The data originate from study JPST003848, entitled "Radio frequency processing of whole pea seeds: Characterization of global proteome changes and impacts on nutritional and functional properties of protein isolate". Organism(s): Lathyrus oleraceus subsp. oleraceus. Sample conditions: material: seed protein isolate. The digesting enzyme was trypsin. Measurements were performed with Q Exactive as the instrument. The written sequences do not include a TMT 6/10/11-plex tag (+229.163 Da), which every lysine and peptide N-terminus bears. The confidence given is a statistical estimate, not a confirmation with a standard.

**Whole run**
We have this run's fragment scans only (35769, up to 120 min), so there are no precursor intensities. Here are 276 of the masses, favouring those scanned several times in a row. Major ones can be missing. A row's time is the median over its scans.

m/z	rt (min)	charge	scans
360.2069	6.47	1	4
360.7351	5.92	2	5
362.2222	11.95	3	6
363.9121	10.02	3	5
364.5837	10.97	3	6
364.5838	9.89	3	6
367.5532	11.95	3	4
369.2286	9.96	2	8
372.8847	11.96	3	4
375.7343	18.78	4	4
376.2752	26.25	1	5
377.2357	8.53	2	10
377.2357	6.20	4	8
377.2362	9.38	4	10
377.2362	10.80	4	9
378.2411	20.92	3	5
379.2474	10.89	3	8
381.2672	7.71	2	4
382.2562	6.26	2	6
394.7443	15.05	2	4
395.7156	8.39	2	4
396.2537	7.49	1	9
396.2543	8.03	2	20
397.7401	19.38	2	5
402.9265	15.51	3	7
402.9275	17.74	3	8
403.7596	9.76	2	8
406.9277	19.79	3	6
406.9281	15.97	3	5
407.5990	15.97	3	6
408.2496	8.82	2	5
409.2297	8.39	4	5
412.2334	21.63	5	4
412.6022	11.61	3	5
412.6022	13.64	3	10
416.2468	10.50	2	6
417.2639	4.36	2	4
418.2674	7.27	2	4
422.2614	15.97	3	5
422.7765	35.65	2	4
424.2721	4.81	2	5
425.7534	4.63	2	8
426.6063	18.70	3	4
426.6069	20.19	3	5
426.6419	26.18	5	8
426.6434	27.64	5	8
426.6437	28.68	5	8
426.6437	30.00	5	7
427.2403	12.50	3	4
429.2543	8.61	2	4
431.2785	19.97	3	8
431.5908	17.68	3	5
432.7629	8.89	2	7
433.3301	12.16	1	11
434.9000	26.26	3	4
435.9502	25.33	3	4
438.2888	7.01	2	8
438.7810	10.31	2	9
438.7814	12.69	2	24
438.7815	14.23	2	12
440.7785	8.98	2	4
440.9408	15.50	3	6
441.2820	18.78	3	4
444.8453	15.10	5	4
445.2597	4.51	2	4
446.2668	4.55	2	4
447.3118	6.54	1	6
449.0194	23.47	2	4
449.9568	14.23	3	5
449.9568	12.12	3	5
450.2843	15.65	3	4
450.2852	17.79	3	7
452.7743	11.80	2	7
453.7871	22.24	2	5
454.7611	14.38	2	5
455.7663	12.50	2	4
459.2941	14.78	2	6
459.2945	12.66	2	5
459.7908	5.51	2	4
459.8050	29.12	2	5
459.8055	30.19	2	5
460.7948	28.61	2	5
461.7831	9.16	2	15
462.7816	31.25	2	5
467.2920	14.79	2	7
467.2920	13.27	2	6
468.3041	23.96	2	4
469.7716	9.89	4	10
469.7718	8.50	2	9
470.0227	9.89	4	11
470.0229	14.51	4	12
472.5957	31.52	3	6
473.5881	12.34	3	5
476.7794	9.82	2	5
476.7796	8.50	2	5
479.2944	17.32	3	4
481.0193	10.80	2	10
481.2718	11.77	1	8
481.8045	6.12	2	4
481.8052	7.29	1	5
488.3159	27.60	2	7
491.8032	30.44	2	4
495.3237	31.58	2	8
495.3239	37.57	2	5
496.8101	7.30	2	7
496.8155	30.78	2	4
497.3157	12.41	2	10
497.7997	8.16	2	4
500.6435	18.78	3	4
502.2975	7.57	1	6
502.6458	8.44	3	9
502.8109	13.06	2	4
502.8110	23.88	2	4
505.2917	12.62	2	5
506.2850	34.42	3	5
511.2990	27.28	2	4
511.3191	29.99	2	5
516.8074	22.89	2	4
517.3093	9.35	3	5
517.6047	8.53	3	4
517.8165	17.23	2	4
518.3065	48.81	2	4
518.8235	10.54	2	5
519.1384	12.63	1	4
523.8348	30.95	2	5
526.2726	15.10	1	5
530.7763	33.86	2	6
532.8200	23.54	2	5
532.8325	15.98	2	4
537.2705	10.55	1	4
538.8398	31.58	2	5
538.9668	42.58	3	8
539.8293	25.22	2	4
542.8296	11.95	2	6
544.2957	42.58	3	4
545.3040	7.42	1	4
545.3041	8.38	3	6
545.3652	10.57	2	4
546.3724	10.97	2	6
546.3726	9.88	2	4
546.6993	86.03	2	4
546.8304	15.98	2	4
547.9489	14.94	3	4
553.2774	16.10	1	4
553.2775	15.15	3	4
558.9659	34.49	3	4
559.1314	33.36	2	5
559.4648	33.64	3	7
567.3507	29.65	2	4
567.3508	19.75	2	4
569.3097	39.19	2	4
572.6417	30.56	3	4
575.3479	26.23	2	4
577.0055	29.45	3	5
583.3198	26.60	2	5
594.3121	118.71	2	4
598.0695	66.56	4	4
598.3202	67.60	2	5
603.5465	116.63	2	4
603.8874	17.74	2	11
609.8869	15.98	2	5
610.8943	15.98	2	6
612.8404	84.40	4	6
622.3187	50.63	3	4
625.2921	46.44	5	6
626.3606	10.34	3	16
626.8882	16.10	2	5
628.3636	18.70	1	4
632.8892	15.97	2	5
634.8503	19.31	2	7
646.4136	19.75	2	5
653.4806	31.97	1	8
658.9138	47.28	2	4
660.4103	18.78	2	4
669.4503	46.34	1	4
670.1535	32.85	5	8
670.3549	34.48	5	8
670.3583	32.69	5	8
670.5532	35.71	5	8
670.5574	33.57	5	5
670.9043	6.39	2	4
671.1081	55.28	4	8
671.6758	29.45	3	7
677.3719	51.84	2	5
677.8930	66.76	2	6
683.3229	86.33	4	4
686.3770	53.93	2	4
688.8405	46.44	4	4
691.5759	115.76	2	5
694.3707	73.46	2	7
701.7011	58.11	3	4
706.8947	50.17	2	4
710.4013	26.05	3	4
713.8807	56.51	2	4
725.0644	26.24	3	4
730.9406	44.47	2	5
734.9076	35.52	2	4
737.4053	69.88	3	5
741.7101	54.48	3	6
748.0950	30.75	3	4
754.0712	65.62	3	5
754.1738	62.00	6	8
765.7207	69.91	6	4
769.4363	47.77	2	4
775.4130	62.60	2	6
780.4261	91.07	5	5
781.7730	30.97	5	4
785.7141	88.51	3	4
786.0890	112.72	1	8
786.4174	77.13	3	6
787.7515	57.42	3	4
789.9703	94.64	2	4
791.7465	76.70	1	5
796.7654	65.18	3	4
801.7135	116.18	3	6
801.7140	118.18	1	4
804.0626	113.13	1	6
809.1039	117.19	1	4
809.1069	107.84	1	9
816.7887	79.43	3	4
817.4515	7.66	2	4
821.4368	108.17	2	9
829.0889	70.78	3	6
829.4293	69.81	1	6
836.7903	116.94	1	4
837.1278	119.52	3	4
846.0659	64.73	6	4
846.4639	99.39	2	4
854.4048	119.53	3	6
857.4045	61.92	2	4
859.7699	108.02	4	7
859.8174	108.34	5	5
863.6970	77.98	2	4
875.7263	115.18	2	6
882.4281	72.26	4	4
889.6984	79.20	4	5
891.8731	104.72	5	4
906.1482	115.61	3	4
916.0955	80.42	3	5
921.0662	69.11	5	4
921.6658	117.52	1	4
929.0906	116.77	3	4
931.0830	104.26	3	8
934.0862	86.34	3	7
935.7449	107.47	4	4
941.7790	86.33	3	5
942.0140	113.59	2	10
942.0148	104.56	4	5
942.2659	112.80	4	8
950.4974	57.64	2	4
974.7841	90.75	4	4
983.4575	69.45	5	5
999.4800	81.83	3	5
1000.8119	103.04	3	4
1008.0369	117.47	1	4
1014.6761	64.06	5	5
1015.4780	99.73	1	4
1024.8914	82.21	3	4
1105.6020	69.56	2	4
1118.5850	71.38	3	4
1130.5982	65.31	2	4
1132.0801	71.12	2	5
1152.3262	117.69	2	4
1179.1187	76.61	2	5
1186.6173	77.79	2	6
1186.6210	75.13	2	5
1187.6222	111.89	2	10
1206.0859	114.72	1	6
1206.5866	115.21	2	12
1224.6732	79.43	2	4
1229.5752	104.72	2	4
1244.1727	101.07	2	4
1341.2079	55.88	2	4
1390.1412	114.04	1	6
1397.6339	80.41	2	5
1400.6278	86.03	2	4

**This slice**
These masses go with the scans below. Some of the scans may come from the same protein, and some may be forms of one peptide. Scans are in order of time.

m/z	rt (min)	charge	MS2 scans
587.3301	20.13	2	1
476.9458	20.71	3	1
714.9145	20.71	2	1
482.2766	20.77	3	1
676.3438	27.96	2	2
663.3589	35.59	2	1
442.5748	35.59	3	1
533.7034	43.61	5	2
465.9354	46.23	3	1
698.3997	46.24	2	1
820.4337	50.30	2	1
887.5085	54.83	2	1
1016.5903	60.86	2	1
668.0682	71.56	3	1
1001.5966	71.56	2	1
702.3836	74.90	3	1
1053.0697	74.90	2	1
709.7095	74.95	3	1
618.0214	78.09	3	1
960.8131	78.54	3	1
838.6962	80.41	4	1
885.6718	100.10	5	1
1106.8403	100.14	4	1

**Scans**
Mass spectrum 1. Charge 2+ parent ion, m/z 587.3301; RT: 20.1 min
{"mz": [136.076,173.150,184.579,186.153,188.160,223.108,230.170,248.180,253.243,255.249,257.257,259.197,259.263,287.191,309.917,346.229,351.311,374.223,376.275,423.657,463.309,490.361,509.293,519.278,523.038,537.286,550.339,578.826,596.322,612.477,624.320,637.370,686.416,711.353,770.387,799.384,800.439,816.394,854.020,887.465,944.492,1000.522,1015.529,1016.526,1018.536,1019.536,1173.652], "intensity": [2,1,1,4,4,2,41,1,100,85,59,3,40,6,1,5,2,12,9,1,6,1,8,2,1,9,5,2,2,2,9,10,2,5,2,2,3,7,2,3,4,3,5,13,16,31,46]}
What each peak is: 376.275 y1; 463.309 y2; 550.339 y3; 637.370 y4; 800.439 y5; 887.465 y6; 287.191 b1; 374.223 b2; 537.286 b3; 624.320 b4; 711.353 b5; 519.278 b3-18; 259.197 a1; 346.229 a2; 509.293 a3; 596.322 a4; 1173.652 parent; 136.076 imm Y; 230.170 cleaved tag
Top candidate: GSYSSSK
Match confidence: 99%
Protein: Beta-galactosidase (KIW84_076119, A0A9D4VVH3)

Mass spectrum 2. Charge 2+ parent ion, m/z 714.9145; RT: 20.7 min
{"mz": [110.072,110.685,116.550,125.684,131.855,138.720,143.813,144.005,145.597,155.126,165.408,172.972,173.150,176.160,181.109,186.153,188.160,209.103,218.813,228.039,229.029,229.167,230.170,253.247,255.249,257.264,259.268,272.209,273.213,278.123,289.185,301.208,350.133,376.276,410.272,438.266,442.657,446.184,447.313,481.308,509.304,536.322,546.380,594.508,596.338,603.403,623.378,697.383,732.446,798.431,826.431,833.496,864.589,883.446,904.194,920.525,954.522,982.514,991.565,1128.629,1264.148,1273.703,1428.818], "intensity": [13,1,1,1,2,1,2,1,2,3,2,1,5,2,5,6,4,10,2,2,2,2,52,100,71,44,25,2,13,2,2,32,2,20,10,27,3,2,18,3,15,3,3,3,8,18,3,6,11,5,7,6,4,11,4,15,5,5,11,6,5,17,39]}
What each peak is: 376.276 y1; 447.313 y2; 546.380 y3; 603.403 y4; 732.446 y5; 833.496 y6; 920.525 y7; 991.565 y8; 1128.629 y9; 301.208 b1; 438.266 b2; 509.304 b3; 596.338 b4; 697.383 b5; 826.431 b6; 883.446 b7; 982.514 b8; 273.213 a1; 410.272 a2; 481.308 a3; 798.431 a6; 954.522 a8; 1428.818 parent; 110.072 imm H; 230.170 cleaved tag
Top candidate: AHASTEGVAK
Match confidence: 99%
Protein: Phosphoglycerate kinase (KIW84_010284, A0A9D5BBA5)

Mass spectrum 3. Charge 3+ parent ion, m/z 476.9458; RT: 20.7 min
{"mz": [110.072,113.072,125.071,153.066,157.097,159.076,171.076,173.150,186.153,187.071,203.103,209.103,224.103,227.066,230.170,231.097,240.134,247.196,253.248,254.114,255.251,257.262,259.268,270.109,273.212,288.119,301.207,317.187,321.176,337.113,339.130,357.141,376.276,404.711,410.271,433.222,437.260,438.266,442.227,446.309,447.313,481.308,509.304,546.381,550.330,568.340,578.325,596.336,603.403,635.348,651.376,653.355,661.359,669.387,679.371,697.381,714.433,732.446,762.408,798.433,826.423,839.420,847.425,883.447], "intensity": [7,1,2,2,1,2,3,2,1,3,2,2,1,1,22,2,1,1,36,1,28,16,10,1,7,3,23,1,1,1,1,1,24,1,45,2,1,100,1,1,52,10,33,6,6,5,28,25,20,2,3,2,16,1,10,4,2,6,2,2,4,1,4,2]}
The same neutral mass as scan 2, in a different charge state and at about the same time. Shared peaks include scan 2's b5, b6, b7, y1, y2, y3, y4 and y5.
What each peak is: 376.276 y1; 447.313 y2; 546.381 y3; 603.403 y4; 732.446 y5; 301.207 b1; 438.266 b2; 509.304 b3; 596.336 b4; 697.381 b5; 826.423 b6; 883.447 b7; 442.227 b7^2+; 714.433 y5-18; 578.325 b4-18; 679.371 b5-18; 404.711 b6-18^2+; 433.222 b7-18^2+; 273.212 a1; 410.271 a2; 481.308 a3; 568.340 a4; 669.387 a5; 798.433 a6; 157.097 internal GV; 159.076 internal AS; 187.071 internal EG; 203.103 internal TE-28; 209.103 internal HA; 231.097 internal TE; 270.109 internal TEG-18; 288.119 internal TEG; 110.072 imm H; 230.170 cleaved tag
Top candidate: AHASTEGVAK
Match confidence: 99%
Protein: Phosphoglycerate kinase (KIW84_010284, A0A9D5BBA5)

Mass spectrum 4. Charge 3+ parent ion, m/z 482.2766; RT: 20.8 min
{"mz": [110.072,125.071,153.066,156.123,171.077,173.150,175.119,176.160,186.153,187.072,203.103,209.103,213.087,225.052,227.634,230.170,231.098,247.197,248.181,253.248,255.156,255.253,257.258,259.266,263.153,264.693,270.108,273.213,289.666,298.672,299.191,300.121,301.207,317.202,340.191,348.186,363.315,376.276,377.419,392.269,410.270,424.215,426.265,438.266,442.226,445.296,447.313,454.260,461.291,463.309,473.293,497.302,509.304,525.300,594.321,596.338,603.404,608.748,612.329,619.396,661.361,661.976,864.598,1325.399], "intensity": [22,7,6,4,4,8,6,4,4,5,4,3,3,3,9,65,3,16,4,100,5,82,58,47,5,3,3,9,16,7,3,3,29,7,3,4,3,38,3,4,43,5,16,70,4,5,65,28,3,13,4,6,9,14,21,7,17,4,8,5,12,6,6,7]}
Compared with scan 3, this peptide measures about 15.99 Da heavier. Shared peaks include scan 3's b1, y1, y2 and y4. Shifted by that mass: that scan's b2 to 454.260, b3 to 525.300, b4 to 612.329.
What each peak is: 376.276 y1; 447.313 y2; 603.404 y4; 301.207 b1; 454.260 b2; 227.634 b2^2+; 525.300 b3; 263.153 b3^2+; 612.329 b4; 594.321 b4-18; 348.186 b5-18^2+; 273.213 a1; 426.265 a2; 497.302 a3; 110.072 imm H; 230.170 cleaved tag
Top candidate: AH(ox)ASTEGVAK
Match confidence: 75%
Protein: Phosphoglycerate kinase (KIW84_010284, A0A9D5BBA5), if the peptide is right

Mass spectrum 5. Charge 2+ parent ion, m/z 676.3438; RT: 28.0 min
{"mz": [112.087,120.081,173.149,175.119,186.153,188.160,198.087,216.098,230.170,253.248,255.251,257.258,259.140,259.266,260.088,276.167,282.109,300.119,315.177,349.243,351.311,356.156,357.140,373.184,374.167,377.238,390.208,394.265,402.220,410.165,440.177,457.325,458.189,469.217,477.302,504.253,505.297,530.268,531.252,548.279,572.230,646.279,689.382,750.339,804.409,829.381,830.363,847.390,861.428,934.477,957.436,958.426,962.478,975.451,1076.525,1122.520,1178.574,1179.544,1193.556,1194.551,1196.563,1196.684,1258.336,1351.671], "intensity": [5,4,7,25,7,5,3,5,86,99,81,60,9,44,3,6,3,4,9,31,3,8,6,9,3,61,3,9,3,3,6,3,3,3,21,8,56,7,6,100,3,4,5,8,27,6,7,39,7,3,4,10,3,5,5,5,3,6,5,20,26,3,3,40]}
What each peak is: 175.119 y1; 276.167 y2; 390.208 y3; 548.279 y5; 750.339 y7; 847.390 y8; 975.451 y9; 377.238 b1; 505.297 b2; 689.382 b4; 804.409 b5; 861.428 b6; 962.478 b7; 1076.525 b8; 259.140 y2-17; 373.184 y3-17; 530.268 y5-18; 531.252 y5-17; 646.279 y6-17; 829.381 y8-18; 830.363 y8-17; 957.436 y9-18; 958.426 y9-17; 349.243 a1; 477.302 a2; 934.477 a7; 198.087 internal TN-18; 216.098 internal TN; 260.088 internal SDG; 282.109 internal PSD-18; 300.119 internal PSD; 357.140 internal PSDG; 374.167 internal GTNT; 458.189 internal PSDGT; 572.230 internal PSDGTN; 112.087 imm R-17; 120.081 imm F; 230.170 cleaved tag
Top candidate: FQPSDGTNTR
Match confidence: 99%
Protein: Lipocalin/cytosolic fatty-acid binding domain-containing protein (KIW84_040233, A0A9D4X6I8)

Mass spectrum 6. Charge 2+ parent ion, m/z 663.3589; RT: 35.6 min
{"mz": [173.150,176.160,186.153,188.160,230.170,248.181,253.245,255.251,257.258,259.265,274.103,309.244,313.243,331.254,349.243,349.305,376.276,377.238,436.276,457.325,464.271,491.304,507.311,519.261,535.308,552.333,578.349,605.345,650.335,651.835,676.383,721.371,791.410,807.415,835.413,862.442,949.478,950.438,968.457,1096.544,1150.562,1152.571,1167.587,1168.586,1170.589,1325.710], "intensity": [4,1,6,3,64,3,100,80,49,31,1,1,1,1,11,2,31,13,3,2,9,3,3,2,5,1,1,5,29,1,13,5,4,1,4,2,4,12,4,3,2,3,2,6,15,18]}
What each peak is: 376.276 y1; 491.304 y2; 605.345 y3; 676.383 y4; 791.410 y5; 862.442 y6; 949.478 y7; 377.238 b1; 464.271 b2; 535.308 b3; 650.335 b4; 721.371 b5; 835.413 b6; 950.438 b7; 349.243 a1; 436.276 a2; 507.311 a3; 807.415 a6; 1325.710 parent; 274.103 internal SAD; 230.170 cleaved tag
Top candidate: FSADANDK
Match confidence: 99%
Protein: Phosphoglycerate kinase (KIW84_010284, A0A9D5BBA5)

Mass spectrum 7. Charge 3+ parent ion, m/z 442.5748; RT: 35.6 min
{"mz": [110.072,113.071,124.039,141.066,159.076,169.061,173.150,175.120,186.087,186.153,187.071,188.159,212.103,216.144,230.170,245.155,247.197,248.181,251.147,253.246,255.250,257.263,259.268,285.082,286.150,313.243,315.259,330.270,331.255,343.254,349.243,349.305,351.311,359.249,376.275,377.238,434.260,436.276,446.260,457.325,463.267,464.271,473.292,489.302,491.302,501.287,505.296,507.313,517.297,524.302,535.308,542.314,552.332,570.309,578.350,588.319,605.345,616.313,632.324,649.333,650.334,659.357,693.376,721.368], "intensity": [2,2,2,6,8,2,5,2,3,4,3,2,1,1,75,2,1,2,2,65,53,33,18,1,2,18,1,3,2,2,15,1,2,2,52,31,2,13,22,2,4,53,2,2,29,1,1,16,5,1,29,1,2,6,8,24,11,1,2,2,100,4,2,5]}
The same neutral mass as scan 6, in a different charge state and at about the same time. The peaks in common include that scan's b1, b2, b3, b4, b5, y1, y2 and y3.
What each peak is: 376.275 y1; 491.302 y2; 605.345 y3; 377.238 b1; 464.271 b2; 535.308 b3; 650.334 b4; 721.368 b5; 359.249 y1-17; 473.292 y2-18; 588.319 y3-17; 659.357 y4-17; 446.260 b2-18; 517.297 b3-18; 632.324 b4-18; 349.243 a1; 436.276 a2; 507.313 a3; 693.376 a5; 141.066 internal SA-18; 159.076 internal SA; 186.087 internal AN; 187.071 internal AD; 230.170 cleaved tag
Top candidate: FSADANDK
Match confidence: 99%
Protein: Phosphoglycerate kinase (KIW84_010284, A0A9D5BBA5)

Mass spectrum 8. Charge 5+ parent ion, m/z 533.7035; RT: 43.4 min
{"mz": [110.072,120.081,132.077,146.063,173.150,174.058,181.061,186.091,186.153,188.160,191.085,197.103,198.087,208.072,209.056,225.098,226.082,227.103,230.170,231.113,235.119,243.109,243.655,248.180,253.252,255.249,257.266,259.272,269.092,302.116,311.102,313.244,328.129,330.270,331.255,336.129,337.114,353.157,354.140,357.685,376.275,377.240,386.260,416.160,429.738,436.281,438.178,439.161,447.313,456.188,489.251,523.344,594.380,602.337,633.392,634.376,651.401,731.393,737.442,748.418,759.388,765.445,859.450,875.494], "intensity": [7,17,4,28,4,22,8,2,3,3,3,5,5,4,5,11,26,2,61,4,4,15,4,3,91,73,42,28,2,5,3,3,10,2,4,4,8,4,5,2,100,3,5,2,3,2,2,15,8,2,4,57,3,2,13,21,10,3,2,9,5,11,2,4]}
What each peak is: 376.275 y1; 447.313 y2; 594.380 y3; 377.240 b1; 436.281 b3^2+; 110.072 imm H; 120.081 imm F; 230.170 cleaved tag
Top candidate: FHKEEEKNDPEFAK
Match confidence: 90%
Protein: Phosphoglycerate kinase (KIW84_010284, A0A9D5BBA5)

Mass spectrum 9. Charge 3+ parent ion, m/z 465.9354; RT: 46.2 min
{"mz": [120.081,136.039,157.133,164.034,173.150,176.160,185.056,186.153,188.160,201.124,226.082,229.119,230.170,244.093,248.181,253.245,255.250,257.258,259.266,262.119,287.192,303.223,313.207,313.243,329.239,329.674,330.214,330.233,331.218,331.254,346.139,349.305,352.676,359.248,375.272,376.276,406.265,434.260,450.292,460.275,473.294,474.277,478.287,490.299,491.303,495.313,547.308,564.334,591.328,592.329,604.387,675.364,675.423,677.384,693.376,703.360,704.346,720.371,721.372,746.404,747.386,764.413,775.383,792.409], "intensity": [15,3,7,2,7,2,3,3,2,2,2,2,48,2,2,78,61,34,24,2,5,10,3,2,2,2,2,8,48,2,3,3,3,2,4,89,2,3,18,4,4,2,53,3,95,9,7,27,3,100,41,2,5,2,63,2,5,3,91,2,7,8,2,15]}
What each peak is: 376.276 y1; 491.303 y2; 604.387 y3; 675.423 y4; 331.218 b1; 478.287 b2; 592.329 b3; 721.372 b4; 792.409 b5; 359.248 y1-17; 473.294 y2-18; 474.277 y2-17; 460.275 b2-18; 703.360 b4-18; 704.346 b4-17; 775.383 b5-17; 303.223 a1; 450.292 a2; 564.334 a3; 693.376 a4; 764.413 a5; 201.124 internal LD-28; 226.082 internal NE-18; 229.119 internal LD; 244.093 internal NE; 262.119 internal FN; 120.081 imm F; 230.170 cleaved tag
Top candidate: TFNEALDK
Match confidence: 99%
Protein: Phosphoglycerate kinase (KIW84_010284, A0A9D5BBA5)

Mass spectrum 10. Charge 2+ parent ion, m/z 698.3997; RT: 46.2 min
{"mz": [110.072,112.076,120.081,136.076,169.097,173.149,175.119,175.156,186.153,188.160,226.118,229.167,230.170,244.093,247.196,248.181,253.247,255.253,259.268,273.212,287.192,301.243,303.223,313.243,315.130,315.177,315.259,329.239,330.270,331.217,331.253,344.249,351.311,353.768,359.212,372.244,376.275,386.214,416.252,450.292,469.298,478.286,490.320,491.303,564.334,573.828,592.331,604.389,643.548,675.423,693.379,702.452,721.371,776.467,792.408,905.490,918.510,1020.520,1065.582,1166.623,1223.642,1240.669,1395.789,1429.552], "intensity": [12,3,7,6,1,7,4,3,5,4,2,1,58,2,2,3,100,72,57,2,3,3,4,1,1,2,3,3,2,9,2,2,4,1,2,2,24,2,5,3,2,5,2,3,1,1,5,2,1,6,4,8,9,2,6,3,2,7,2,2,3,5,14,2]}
Same neutral mass as scan 9, in a different charge state and at about the same time. Recurring here: scan 9's b2, b3, b4, b5, y1, y2, y3 and y4.
What each peak is: 376.275 y1; 491.303 y2; 604.389 y3; 675.423 y4; 918.510 y6; 1065.582 y7; 331.217 b1; 478.286 b2; 592.331 b3; 721.371 b4; 792.408 b5; 905.490 b6; 1020.520 b7; 303.223 a1; 450.292 a2; 564.334 a3; 693.379 a4; 1395.789 parent; 120.081 imm F; 230.170 cleaved tag
Top candidate: TFNEALDK
Match confidence: 99%
Protein: Phosphoglycerate kinase (KIW84_010284, A0A9D5BBA5)

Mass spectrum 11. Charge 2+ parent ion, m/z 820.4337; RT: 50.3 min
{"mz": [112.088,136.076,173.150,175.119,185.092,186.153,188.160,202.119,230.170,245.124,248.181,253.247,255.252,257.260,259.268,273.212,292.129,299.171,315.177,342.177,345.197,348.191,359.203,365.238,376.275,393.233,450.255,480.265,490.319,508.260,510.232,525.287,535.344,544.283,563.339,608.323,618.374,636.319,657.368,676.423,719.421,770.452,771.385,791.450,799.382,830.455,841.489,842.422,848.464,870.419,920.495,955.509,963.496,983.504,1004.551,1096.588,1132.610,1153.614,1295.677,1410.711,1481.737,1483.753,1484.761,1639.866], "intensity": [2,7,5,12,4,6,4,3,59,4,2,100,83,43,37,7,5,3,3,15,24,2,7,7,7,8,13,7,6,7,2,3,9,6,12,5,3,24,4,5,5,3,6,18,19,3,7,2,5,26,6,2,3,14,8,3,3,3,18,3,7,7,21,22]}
What each peak is: 175.119 y1; 359.203 y3; 544.283 y5; 657.368 y6; 770.452 y7; 841.489 y8; 1004.551 y9; 1132.610 y10; 1295.677 y11; 345.197 b1; 508.260 b2; 636.319 b3; 799.382 b4; 870.419 b5; 983.504 b6; 1096.588 b7; 1153.614 b8; 245.124 y2-17; 342.177 y3-17; 480.265 a2; 608.323 a3; 771.385 a4; 842.422 a5; 955.509 a6; 1639.866 parent; 299.171 internal IGQ; 348.191 internal YAL; 112.088 imm R-17; 136.076 imm Y; 230.170 cleaved tag
Top candidate: DYQYALIGQPSR
Match confidence: 99%
Protein: Lipocalin/cytosolic fatty-acid binding domain-containing protein (KIW84_040233, A0A9D4X6I8)
Likely co-fragmented peptide: YGLLDETQNK, 2+, precursor 819.96. Ions: 376.275 y1; 450.255 b2; 490.319 y2; 563.339 b3; 618.374 y3; 676.423 b4; 719.421 y4; 791.450 b5; 848.464 y5; 920.495 b6; 963.496 y6

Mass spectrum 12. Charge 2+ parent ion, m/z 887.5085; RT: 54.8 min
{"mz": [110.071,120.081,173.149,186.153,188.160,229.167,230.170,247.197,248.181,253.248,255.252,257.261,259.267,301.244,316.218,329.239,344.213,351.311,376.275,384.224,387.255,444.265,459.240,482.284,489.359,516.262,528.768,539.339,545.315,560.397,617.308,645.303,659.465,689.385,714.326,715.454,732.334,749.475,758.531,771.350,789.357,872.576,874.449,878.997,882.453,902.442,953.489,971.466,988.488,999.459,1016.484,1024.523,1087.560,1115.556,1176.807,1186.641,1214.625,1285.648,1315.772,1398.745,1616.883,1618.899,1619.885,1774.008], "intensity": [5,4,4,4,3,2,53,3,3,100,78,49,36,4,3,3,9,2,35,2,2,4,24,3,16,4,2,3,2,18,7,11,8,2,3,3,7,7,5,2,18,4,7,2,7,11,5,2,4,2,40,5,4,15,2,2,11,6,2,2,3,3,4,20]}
What each peak is: 376.275 y1; 489.359 y2; 560.397 y3; 659.465 y4; 758.531 y5; 872.576 y6; 1315.772 y11; 344.213 b1; 459.240 b2; 516.262 b3; 645.303 b4; 732.334 b5; 789.357 b6; 902.442 b7; 1016.484 b8; 1115.556 b9; 1214.625 b10; 1285.648 b11; 1398.745 b12; 714.326 b5-18; 771.350 b6-18; 999.459 b8-17; 316.218 a1; 617.308 a4; 874.449 a7; 988.488 a8; 1087.560 a9; 878.997 parent-17^2+; 1774.008 parent; 384.224 internal GLNV; 230.170 cleaved tag
Top candidate: NDGESGLNVVAIK
Match confidence: 99%
Protein: Translocon-associated protein subunit alpha (KIW84_074067, A0A9D4VRR0)

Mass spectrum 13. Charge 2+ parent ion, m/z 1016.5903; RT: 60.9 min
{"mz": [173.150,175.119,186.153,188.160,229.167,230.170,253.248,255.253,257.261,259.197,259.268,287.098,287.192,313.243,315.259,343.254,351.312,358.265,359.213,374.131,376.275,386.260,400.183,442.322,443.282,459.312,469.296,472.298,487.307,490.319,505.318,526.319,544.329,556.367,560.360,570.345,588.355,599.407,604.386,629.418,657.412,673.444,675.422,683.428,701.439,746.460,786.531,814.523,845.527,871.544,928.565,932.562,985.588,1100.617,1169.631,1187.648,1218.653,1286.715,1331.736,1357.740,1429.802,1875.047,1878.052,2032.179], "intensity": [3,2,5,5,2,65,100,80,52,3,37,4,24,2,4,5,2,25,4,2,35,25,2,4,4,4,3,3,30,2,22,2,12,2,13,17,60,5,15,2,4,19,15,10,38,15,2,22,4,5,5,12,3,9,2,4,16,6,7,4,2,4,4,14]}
What each peak is: 376.275 y1; 505.318 y2; 604.386 y3; 675.422 y4; 746.460 y5; 845.527 y6; 932.562 y7; 1218.653 y11; 1331.736 y12; 287.192 b1; 386.260 b2; 487.307 b3; 588.355 b4; 701.439 b5; 814.523 b6; 871.544 b7; 928.565 b8; 985.588 b9; 1100.617 b10; 1187.648 b11; 1286.715 b12; 1357.740 b13; 657.412 y4-18; 469.296 b3-18; 570.345 b4-18; 683.428 b5-18; 1169.631 b11-18; 259.197 a1; 358.265 a2; 459.312 a3; 560.360 a4; 673.444 a5; 786.531 a6; 2032.179 parent; 287.098 internal GGGD; 230.170 cleaved tag
Top candidate: GVTTIIGGGDSVAAVEK
Match confidence: 99%
Protein: Phosphoglycerate kinase (KIW84_010284, A0A9D5BBA5)

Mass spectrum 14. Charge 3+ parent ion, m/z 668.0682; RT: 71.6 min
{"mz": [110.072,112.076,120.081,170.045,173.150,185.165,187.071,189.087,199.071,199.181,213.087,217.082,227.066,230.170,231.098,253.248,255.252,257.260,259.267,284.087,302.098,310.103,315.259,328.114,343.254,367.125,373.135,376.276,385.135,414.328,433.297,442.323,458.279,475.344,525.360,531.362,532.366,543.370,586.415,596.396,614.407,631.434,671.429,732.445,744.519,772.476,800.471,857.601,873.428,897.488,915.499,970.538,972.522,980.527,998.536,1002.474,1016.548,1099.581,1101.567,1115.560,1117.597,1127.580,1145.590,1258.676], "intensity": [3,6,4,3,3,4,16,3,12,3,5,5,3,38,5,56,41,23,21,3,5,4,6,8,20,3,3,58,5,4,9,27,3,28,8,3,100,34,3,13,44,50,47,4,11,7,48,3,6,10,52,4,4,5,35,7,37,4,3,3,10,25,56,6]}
What each peak is: 376.276 y1; 475.344 y2; 532.366 y3; 631.434 y4; 744.519 y5; 857.601 y6; 343.254 b1; 442.323 b2; 543.370 b3; 614.407 b4; 671.429 b5; 800.471 b6; 915.499 b7; 1016.548 b8; 1145.590 b9; 1258.676 b10; 525.360 b3-18; 596.396 b4-18; 897.488 b7-18; 998.536 b8-18; 1127.580 b9-18; 315.259 a1; 414.328 a2; 586.415 a4; 772.476 a6; 1117.597 a9; 187.071 internal GE; 189.087 internal DT-28; 199.071 internal DT-18; 213.087 internal TE-18; 217.082 internal DT; 231.098 internal TE; 284.087 internal GED-18; 302.098 internal GED; 373.135 internal AGED; 230.170 cleaved tag
Top candidate: LVTAGEDTELLVGVK
Match confidence: 99%
Protein: Translocon-associated protein subunit alpha (KIW84_074067, A0A9D4VRR0)

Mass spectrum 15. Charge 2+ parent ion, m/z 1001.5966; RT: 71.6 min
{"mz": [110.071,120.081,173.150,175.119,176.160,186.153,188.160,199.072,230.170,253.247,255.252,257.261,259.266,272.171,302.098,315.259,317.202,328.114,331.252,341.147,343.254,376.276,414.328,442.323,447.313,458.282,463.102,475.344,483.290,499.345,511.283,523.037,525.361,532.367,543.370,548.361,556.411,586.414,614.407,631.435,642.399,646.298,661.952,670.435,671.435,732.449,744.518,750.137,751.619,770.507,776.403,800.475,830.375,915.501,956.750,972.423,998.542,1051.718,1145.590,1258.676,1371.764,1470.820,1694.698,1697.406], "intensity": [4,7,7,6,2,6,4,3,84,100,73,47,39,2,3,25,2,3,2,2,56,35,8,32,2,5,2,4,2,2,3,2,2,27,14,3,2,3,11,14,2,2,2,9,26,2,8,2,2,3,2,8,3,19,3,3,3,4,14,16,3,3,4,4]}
Same neutral mass as scan 14, in a different charge state and at about the same time. The peaks in common include scan 14's b7, b9, b10, y1, y2, y3, y4 and y5.
What each peak is: 376.276 y1; 475.344 y2; 532.367 y3; 631.435 y4; 744.518 y5; 343.254 b1; 442.323 b2; 543.370 b3; 614.407 b4; 671.435 b5; 800.475 b6; 915.501 b7; 1145.590 b9; 1258.676 b10; 1371.764 b11; 1470.820 b12; 525.361 b3-18; 998.542 b8-18; 315.259 a1; 414.328 a2; 586.414 a4; 302.098 internal GED; 230.170 cleaved tag
Top candidate: LVTAGEDTELLVGVK
Match confidence: 99%
Protein: Translocon-associated protein subunit alpha (KIW84_074067, A0A9D4VRR0)

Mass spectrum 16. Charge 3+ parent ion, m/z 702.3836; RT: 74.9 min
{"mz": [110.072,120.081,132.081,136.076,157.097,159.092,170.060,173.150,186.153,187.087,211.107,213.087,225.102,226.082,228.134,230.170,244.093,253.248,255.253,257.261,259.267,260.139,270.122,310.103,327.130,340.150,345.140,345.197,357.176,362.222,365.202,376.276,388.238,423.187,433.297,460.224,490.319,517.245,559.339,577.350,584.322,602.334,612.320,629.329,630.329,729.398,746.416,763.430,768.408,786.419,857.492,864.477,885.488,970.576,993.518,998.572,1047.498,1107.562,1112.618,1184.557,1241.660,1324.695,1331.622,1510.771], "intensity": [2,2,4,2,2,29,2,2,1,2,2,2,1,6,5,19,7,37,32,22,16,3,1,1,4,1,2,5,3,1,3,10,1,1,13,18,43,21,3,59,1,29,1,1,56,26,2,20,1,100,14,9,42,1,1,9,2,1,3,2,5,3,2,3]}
What each peak is: 376.276 y1; 433.297 y2; 490.319 y3; 577.350 y4; 763.430 y5; 864.477 y6; 993.518 y7; 1107.562 y8; 345.197 b1; 460.224 b2; 517.245 b3; 630.329 b4; 729.398 b5; 786.419 b6; 885.488 b7; 998.572 b8; 1112.618 b9; 1241.660 b10; 559.339 y4-18; 612.320 b4-18; 768.408 b6-18; 1324.695 b11-18; 1510.771 b12-18; 602.334 a4; 857.492 a7; 970.576 a8; 157.097 internal VG; 226.082 internal NE-18; 228.134 internal LN; 244.093 internal NE; 327.130 internal NET-18; 345.140 internal NET; 357.176 internal LNE; 159.092 imm W; 230.170 cleaved tag
Top candidate: DDGIVGVLNETWSGGK
Match confidence: 99%
Protein: Lipocalin/cytosolic fatty-acid binding domain-containing protein (KIW84_040233, A0A9D4X6I8)

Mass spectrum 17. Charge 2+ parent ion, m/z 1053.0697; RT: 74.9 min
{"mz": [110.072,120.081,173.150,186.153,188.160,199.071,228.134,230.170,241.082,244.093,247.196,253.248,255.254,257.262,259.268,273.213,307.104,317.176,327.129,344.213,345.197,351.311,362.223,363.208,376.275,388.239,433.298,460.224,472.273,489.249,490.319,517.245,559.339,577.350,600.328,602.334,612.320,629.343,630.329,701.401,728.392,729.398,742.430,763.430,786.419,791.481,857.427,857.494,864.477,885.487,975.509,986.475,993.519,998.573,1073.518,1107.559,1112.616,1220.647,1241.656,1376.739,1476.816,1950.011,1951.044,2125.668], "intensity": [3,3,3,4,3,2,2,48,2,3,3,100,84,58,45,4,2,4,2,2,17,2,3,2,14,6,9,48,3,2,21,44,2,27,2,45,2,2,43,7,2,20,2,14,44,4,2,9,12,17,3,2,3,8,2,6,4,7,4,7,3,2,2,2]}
The same neutral mass as scan 16, at another charge and at about the same time. Shared peaks include that scan's y1, y2, y3, y4, y5, y6, y7 and y8.
What each peak is: 376.275 y1; 433.298 y2; 490.319 y3; 577.350 y4; 763.430 y5; 864.477 y6; 993.519 y7; 1107.559 y8; 1220.647 y9; 1376.739 y11; 345.197 b1; 460.224 b2; 517.245 b3; 630.329 b4; 729.398 b5; 786.419 b6; 885.487 b7; 998.573 b8; 1112.616 b9; 1241.656 b10; 559.339 y4-18; 975.509 y7-18; 612.320 b4-18; 489.249 a3; 602.334 a4; 701.401 a5; 857.494 a7; 228.134 internal LN; 244.093 internal NE; 230.170 cleaved tag
Top candidate: DDGIVGVLNETWSGGK
Match confidence: 99%
Protein: Lipocalin/cytosolic fatty-acid binding domain-containing protein (KIW84_040233, A0A9D4X6I8)

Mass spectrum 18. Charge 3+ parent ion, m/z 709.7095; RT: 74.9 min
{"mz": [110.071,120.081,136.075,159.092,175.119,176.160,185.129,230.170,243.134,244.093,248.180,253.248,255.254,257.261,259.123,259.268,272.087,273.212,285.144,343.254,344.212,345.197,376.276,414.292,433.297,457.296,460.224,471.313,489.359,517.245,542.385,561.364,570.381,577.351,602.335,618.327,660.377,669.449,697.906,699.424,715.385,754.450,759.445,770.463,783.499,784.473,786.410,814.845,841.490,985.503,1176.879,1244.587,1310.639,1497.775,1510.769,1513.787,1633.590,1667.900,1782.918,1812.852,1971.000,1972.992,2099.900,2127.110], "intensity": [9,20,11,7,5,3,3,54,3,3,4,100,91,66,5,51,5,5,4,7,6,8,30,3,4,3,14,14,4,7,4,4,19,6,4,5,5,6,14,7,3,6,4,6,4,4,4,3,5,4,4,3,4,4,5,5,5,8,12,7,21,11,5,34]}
What each peak is: 376.276 y1; 433.297 y2; 577.351 y4; 1497.775 y12; 1667.900 y14; 1782.918 y15; 345.197 b1; 460.224 b2; 517.245 b3; 2127.110 parent; 159.092 imm W; 230.170 cleaved tag
Top candidate: DDGIVGVLNETWSGGK with a sodium ion in place of a proton (+21.982 Da); the site is not settled
Match confidence: 40%
Protein: Lipocalin/cytosolic fatty-acid binding domain-containing protein (KIW84_040233, A0A9D4X6I8), if the peptide is right

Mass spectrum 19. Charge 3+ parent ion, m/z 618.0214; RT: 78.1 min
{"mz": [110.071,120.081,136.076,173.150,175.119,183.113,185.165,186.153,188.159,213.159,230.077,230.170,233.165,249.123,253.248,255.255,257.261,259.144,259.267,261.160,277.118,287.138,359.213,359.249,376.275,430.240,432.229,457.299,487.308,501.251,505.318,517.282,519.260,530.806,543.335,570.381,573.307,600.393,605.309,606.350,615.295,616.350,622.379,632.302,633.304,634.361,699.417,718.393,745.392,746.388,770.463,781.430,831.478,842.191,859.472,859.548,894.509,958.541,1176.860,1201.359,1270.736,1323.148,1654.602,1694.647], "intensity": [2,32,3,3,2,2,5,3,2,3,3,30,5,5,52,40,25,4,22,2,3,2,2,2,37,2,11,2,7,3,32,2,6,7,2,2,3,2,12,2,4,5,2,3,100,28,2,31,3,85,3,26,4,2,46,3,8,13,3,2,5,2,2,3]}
What each peak is: 376.275 y1; 505.318 y2; 634.361 y3; 781.430 y4; 894.509 y5; 432.229 b2; 519.260 b3; 633.304 b4; 746.388 b5; 859.472 b6; 958.541 b7; 359.249 y1-17; 487.308 y2-18; 616.350 y3-18; 501.251 b3-18; 615.295 b4-18; 605.309 a4; 718.393 a5; 831.478 a6; 185.165 internal LV-28; 213.159 internal LV; 233.165 internal LF-28; 249.123 internal FE-28; 261.160 internal LF; 277.118 internal FE; 120.081 imm F; 230.170 cleaved tag
Top candidate: SDSNILVLFEEK
Match confidence: 99%
Protein: Beta-galactosidase (KIW84_076119, A0A9D4VVH3)

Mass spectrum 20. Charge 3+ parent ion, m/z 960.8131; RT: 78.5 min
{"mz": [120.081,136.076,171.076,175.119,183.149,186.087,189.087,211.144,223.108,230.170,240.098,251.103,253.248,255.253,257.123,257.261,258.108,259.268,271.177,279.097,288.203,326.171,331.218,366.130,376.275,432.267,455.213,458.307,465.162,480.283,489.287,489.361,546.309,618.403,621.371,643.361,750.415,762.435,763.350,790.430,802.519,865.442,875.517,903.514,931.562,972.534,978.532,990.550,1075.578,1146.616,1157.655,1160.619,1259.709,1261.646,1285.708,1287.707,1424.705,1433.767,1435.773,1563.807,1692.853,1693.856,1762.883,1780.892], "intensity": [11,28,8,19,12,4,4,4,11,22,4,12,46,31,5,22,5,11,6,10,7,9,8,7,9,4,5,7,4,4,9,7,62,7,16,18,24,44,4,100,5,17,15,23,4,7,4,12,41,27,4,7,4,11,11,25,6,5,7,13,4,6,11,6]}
What each peak is: 175.119 y1; 288.203 y2; 458.307 y4; 621.371 y5; 750.415 y6; 865.442 y7; 978.532 y8; 1075.578 y9; 1146.616 y10; 1261.646 y11; 1424.705 y12; 331.218 b1; 432.267 b2; 489.287 b3; 546.309 b4; 643.361 b5; 790.430 b6; 903.514 b7; 990.550 b8; 271.177 y2-17; 972.534 b8-18; 1160.619 b10-18; 762.435 a6; 875.517 a7; 171.076 internal ST-18; 183.149 internal PI-28; 189.087 internal ST; 211.144 internal PI; 223.108 internal SY-28; 251.103 internal SY; 279.097 internal YD; 326.171 internal PID; 366.130 internal SYD; 455.213 internal PIDE; 465.162 internal DYDA; 120.081 imm F; 136.076 imm Y; 230.170 cleaved tag
Top candidate: TTGGPFISTSYDYDAPIDEYGIIR
Match confidence: 99%
Protein: Beta-galactosidase (KIW84_076119, A0A9D4VVH3)

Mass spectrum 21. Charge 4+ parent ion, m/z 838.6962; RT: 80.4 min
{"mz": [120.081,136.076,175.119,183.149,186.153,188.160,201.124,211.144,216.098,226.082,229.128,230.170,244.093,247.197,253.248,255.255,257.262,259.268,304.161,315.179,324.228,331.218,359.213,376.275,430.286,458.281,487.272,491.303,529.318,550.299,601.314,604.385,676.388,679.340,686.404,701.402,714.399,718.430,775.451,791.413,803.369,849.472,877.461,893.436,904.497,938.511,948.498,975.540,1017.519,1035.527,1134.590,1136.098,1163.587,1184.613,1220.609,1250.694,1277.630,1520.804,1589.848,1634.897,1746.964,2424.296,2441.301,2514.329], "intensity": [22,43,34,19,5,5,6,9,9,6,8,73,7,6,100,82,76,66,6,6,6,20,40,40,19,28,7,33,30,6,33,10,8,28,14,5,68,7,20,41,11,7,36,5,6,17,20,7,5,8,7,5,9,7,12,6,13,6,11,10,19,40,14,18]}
What each peak is: 376.275 y1; 491.303 y2; 604.385 y3; 718.430 y4; 775.451 y5; 938.511 y6; 487.272 b2; 601.314 b3; 714.399 b4; 877.461 b5; 948.498 b6; 1035.527 b7; 1163.587 b8; 1220.609 b9; 1277.630 b10; 701.402 y4-17; 1017.519 b7-18; 686.404 a4; 849.472 a5; 324.228 internal PII; 136.076 imm Y; 230.170 cleaved tag
Top candidate: QENLYASQGGPIILSQIENEYGNIDK
Match confidence: 98%
Protein: Beta-galactosidase (KIW84_076119, A0A9D4VVH3)

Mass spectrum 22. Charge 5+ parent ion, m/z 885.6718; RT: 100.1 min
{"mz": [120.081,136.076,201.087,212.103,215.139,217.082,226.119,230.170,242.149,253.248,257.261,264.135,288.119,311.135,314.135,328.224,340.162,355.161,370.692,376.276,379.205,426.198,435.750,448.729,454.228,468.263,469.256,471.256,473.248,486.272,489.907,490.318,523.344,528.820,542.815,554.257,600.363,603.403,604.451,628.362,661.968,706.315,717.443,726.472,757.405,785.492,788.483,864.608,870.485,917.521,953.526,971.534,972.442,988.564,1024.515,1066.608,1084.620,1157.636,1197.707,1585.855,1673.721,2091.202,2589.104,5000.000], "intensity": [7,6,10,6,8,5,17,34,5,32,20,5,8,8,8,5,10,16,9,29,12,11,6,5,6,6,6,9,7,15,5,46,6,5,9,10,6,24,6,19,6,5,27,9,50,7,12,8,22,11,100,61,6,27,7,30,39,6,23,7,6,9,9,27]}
What each peak is: 376.276 y1; 490.318 y2; 603.403 y3; 717.443 y4; 788.483 y5; 917.521 y6; 988.564 y7; 628.362 b4; 757.405 b5; 870.485 b6; 971.534 b7; 1084.620 b8; 1197.707 b9; 486.272 y7-17^2+; 542.815 y8-17^2+; 953.526 b7-18; 1066.608 b8-18; 600.363 a4; 201.087 internal AE; 212.103 internal NP; 215.139 internal IT; 217.082 internal TD; 226.119 internal PQ; 242.149 internal LQ; 288.119 internal TDA; 328.224 internal ITI; 340.162 internal NPQ; 355.161 internal PQE; 426.198 internal PQEA; 471.256 internal QQTL; 554.257 internal PQEAQ; 230.170 cleaved tag
Top candidate: IGNNEITILVTDAESASDINPQEAQQTLQIAEANLNK
Match confidence: 90%
Protein: ATP synthase epsilon chain, chloroplastic (atpE, P05039)

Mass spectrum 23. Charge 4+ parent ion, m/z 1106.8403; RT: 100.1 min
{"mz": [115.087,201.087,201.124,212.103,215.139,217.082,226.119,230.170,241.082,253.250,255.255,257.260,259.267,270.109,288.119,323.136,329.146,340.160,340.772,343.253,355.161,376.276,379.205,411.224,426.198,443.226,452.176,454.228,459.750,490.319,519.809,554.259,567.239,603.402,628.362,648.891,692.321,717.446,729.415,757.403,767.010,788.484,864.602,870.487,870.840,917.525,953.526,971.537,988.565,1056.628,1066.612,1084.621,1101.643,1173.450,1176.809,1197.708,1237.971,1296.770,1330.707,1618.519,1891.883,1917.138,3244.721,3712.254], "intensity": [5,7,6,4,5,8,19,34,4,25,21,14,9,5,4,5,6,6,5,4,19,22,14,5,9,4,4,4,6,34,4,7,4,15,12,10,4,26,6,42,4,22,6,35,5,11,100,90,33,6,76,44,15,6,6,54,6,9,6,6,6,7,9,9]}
Same neutral mass as scan 22, in a different charge state and at about the same time. Shared peaks include scan 22's b9, y1, y2, y3, y4, y5, y6 and y7.
What each peak is: 376.276 y1; 490.319 y2; 603.402 y3; 717.446 y4; 788.484 y5; 917.525 y6; 988.565 y7; 1101.643 y8; 343.253 b1; 628.362 b4; 757.403 b5; 870.487 b6; 971.537 b7; 1084.621 b8; 1197.708 b9; 1296.770 b10; 953.526 b7-18; 1066.612 b8-18; 1056.628 a8; 201.087 internal AE; 201.124 internal VT; 212.103 internal NP; 215.139 internal IT; 217.082 internal TD; 226.119 internal PQ; 270.109 internal TDA-18; 288.119 internal TDA; 329.146 internal QEA; 340.160 internal NPQ; 355.161 internal PQE; 426.198 internal PQEA; 554.259 internal PQEAQ; 230.170 cleaved tag
Top candidate: IGNNEITILVTDAESASDINPQEAQQTLQIAEANLNK
Match confidence: 90%
Protein: ATP synthase epsilon chain, chloroplastic (atpE, P05039)

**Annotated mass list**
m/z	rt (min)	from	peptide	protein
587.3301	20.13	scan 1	GSYSSSK	Beta-galactosidase (A0A9D4VVH3)
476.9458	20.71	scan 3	AHASTEGVAK	Phosphoglycerate kinase (A0A9D5BBA5)
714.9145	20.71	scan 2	AHASTEGVAK	Phosphoglycerate kinase (A0A9D5BBA5)
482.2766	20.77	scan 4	AH(ox)ASTEGVAK (uncertain)	Phosphoglycerate kinase (A0A9D5BBA5), if the peptide is right
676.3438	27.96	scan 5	FQPSDGTNTR	Lipocalin/cytosolic fatty-acid binding domain-containing protein (A0A9D4X6I8)
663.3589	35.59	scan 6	FSADANDK	Phosphoglycerate kinase (A0A9D5BBA5)
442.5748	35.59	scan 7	FSADANDK	Phosphoglycerate kinase (A0A9D5BBA5)
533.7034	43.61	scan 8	FHKEEEKNDPEFAK	Phosphoglycerate kinase (A0A9D5BBA5)
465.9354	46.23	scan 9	TFNEALDK	Phosphoglycerate kinase (A0A9D5BBA5)
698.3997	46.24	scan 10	TFNEALDK	Phosphoglycerate kinase (A0A9D5BBA5)
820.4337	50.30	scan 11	DYQYALIGQPSR	Lipocalin/cytosolic fatty-acid binding domain-containing protein (A0A9D4X6I8)
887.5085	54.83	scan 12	NDGESGLNVVAIK	Translocon-associated protein subunit alpha (A0A9D4VRR0)
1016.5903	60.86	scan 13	GVTTIIGGGDSVAAVEK	Phosphoglycerate kinase (A0A9D5BBA5)
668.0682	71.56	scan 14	LVTAGEDTELLVGVK	Translocon-associated protein subunit alpha (A0A9D4VRR0)
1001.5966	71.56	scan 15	LVTAGEDTELLVGVK	Translocon-associated protein subunit alpha (A0A9D4VRR0)
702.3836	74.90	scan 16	DDGIVGVLNETWSGGK	Lipocalin/cytosolic fatty-acid binding domain-containing protein (A0A9D4X6I8)
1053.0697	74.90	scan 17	DDGIVGVLNETWSGGK	Lipocalin/cytosolic fatty-acid binding domain-containing protein (A0A9D4X6I8)
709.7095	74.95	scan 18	DDGIVGVLNETWSGGK with a sodium ion in place of a proton (+21.982 Da) (unlocalised) (only a guess)	Lipocalin/cytosolic fatty-acid binding domain-containing protein (A0A9D4X6I8), if the peptide is right
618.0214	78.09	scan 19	SDSNILVLFEEK	Beta-galactosidase (A0A9D4VVH3)
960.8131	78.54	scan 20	TTGGPFISTSYDYDAPIDEYGIIR	Beta-galactosidase (A0A9D4VVH3)
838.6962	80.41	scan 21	QENLYASQGGPIILSQIENEYGNIDK	Beta-galactosidase (A0A9D4VVH3)
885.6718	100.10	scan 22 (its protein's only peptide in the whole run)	IGNNEITILVTDAESASDINPQEAQQTLQIAEANLNK	atpE (rests on one peptide)
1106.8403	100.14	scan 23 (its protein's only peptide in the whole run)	IGNNEITILVTDAESASDINPQEAQQTLQIAEANLNK	atpE (rests on one peptide)

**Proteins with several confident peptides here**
- Scans 1, 19, 20 and 21: 4 peptides of Beta-galactosidase (KIW84_076119, A0A9D4VVH3). These scans cover residues 185-210, 323-346, 696-702 and 724-735 of its 861 residues.
- Scans 2, 3, 6, 7, 8, 9, 10 and 13: 5 peptides of Phosphoglycerate kinase (KIW84_010284, A0A9D5BBA5). These scans cover residues 217-230, 250-259, 371-378, 401-408 and 444-460 of its 495 residues. Scan 4 may belong here too.
- Scans 5, 11, 16 and 17: 3 peptides of Lipocalin/cytosolic fatty-acid binding domain-containing protein (KIW84_040233, A0A9D4X6I8). These scans cover residues 31-40, 47-62 and 109-120 of its 184 residues. Scan 18 may belong here too.
- Scans 12, 14 and 15: 2 peptides of Translocon-associated protein subunit alpha (KIW84_074067, A0A9D4VRR0). These scans cover residues 77-104 of its 257 residues.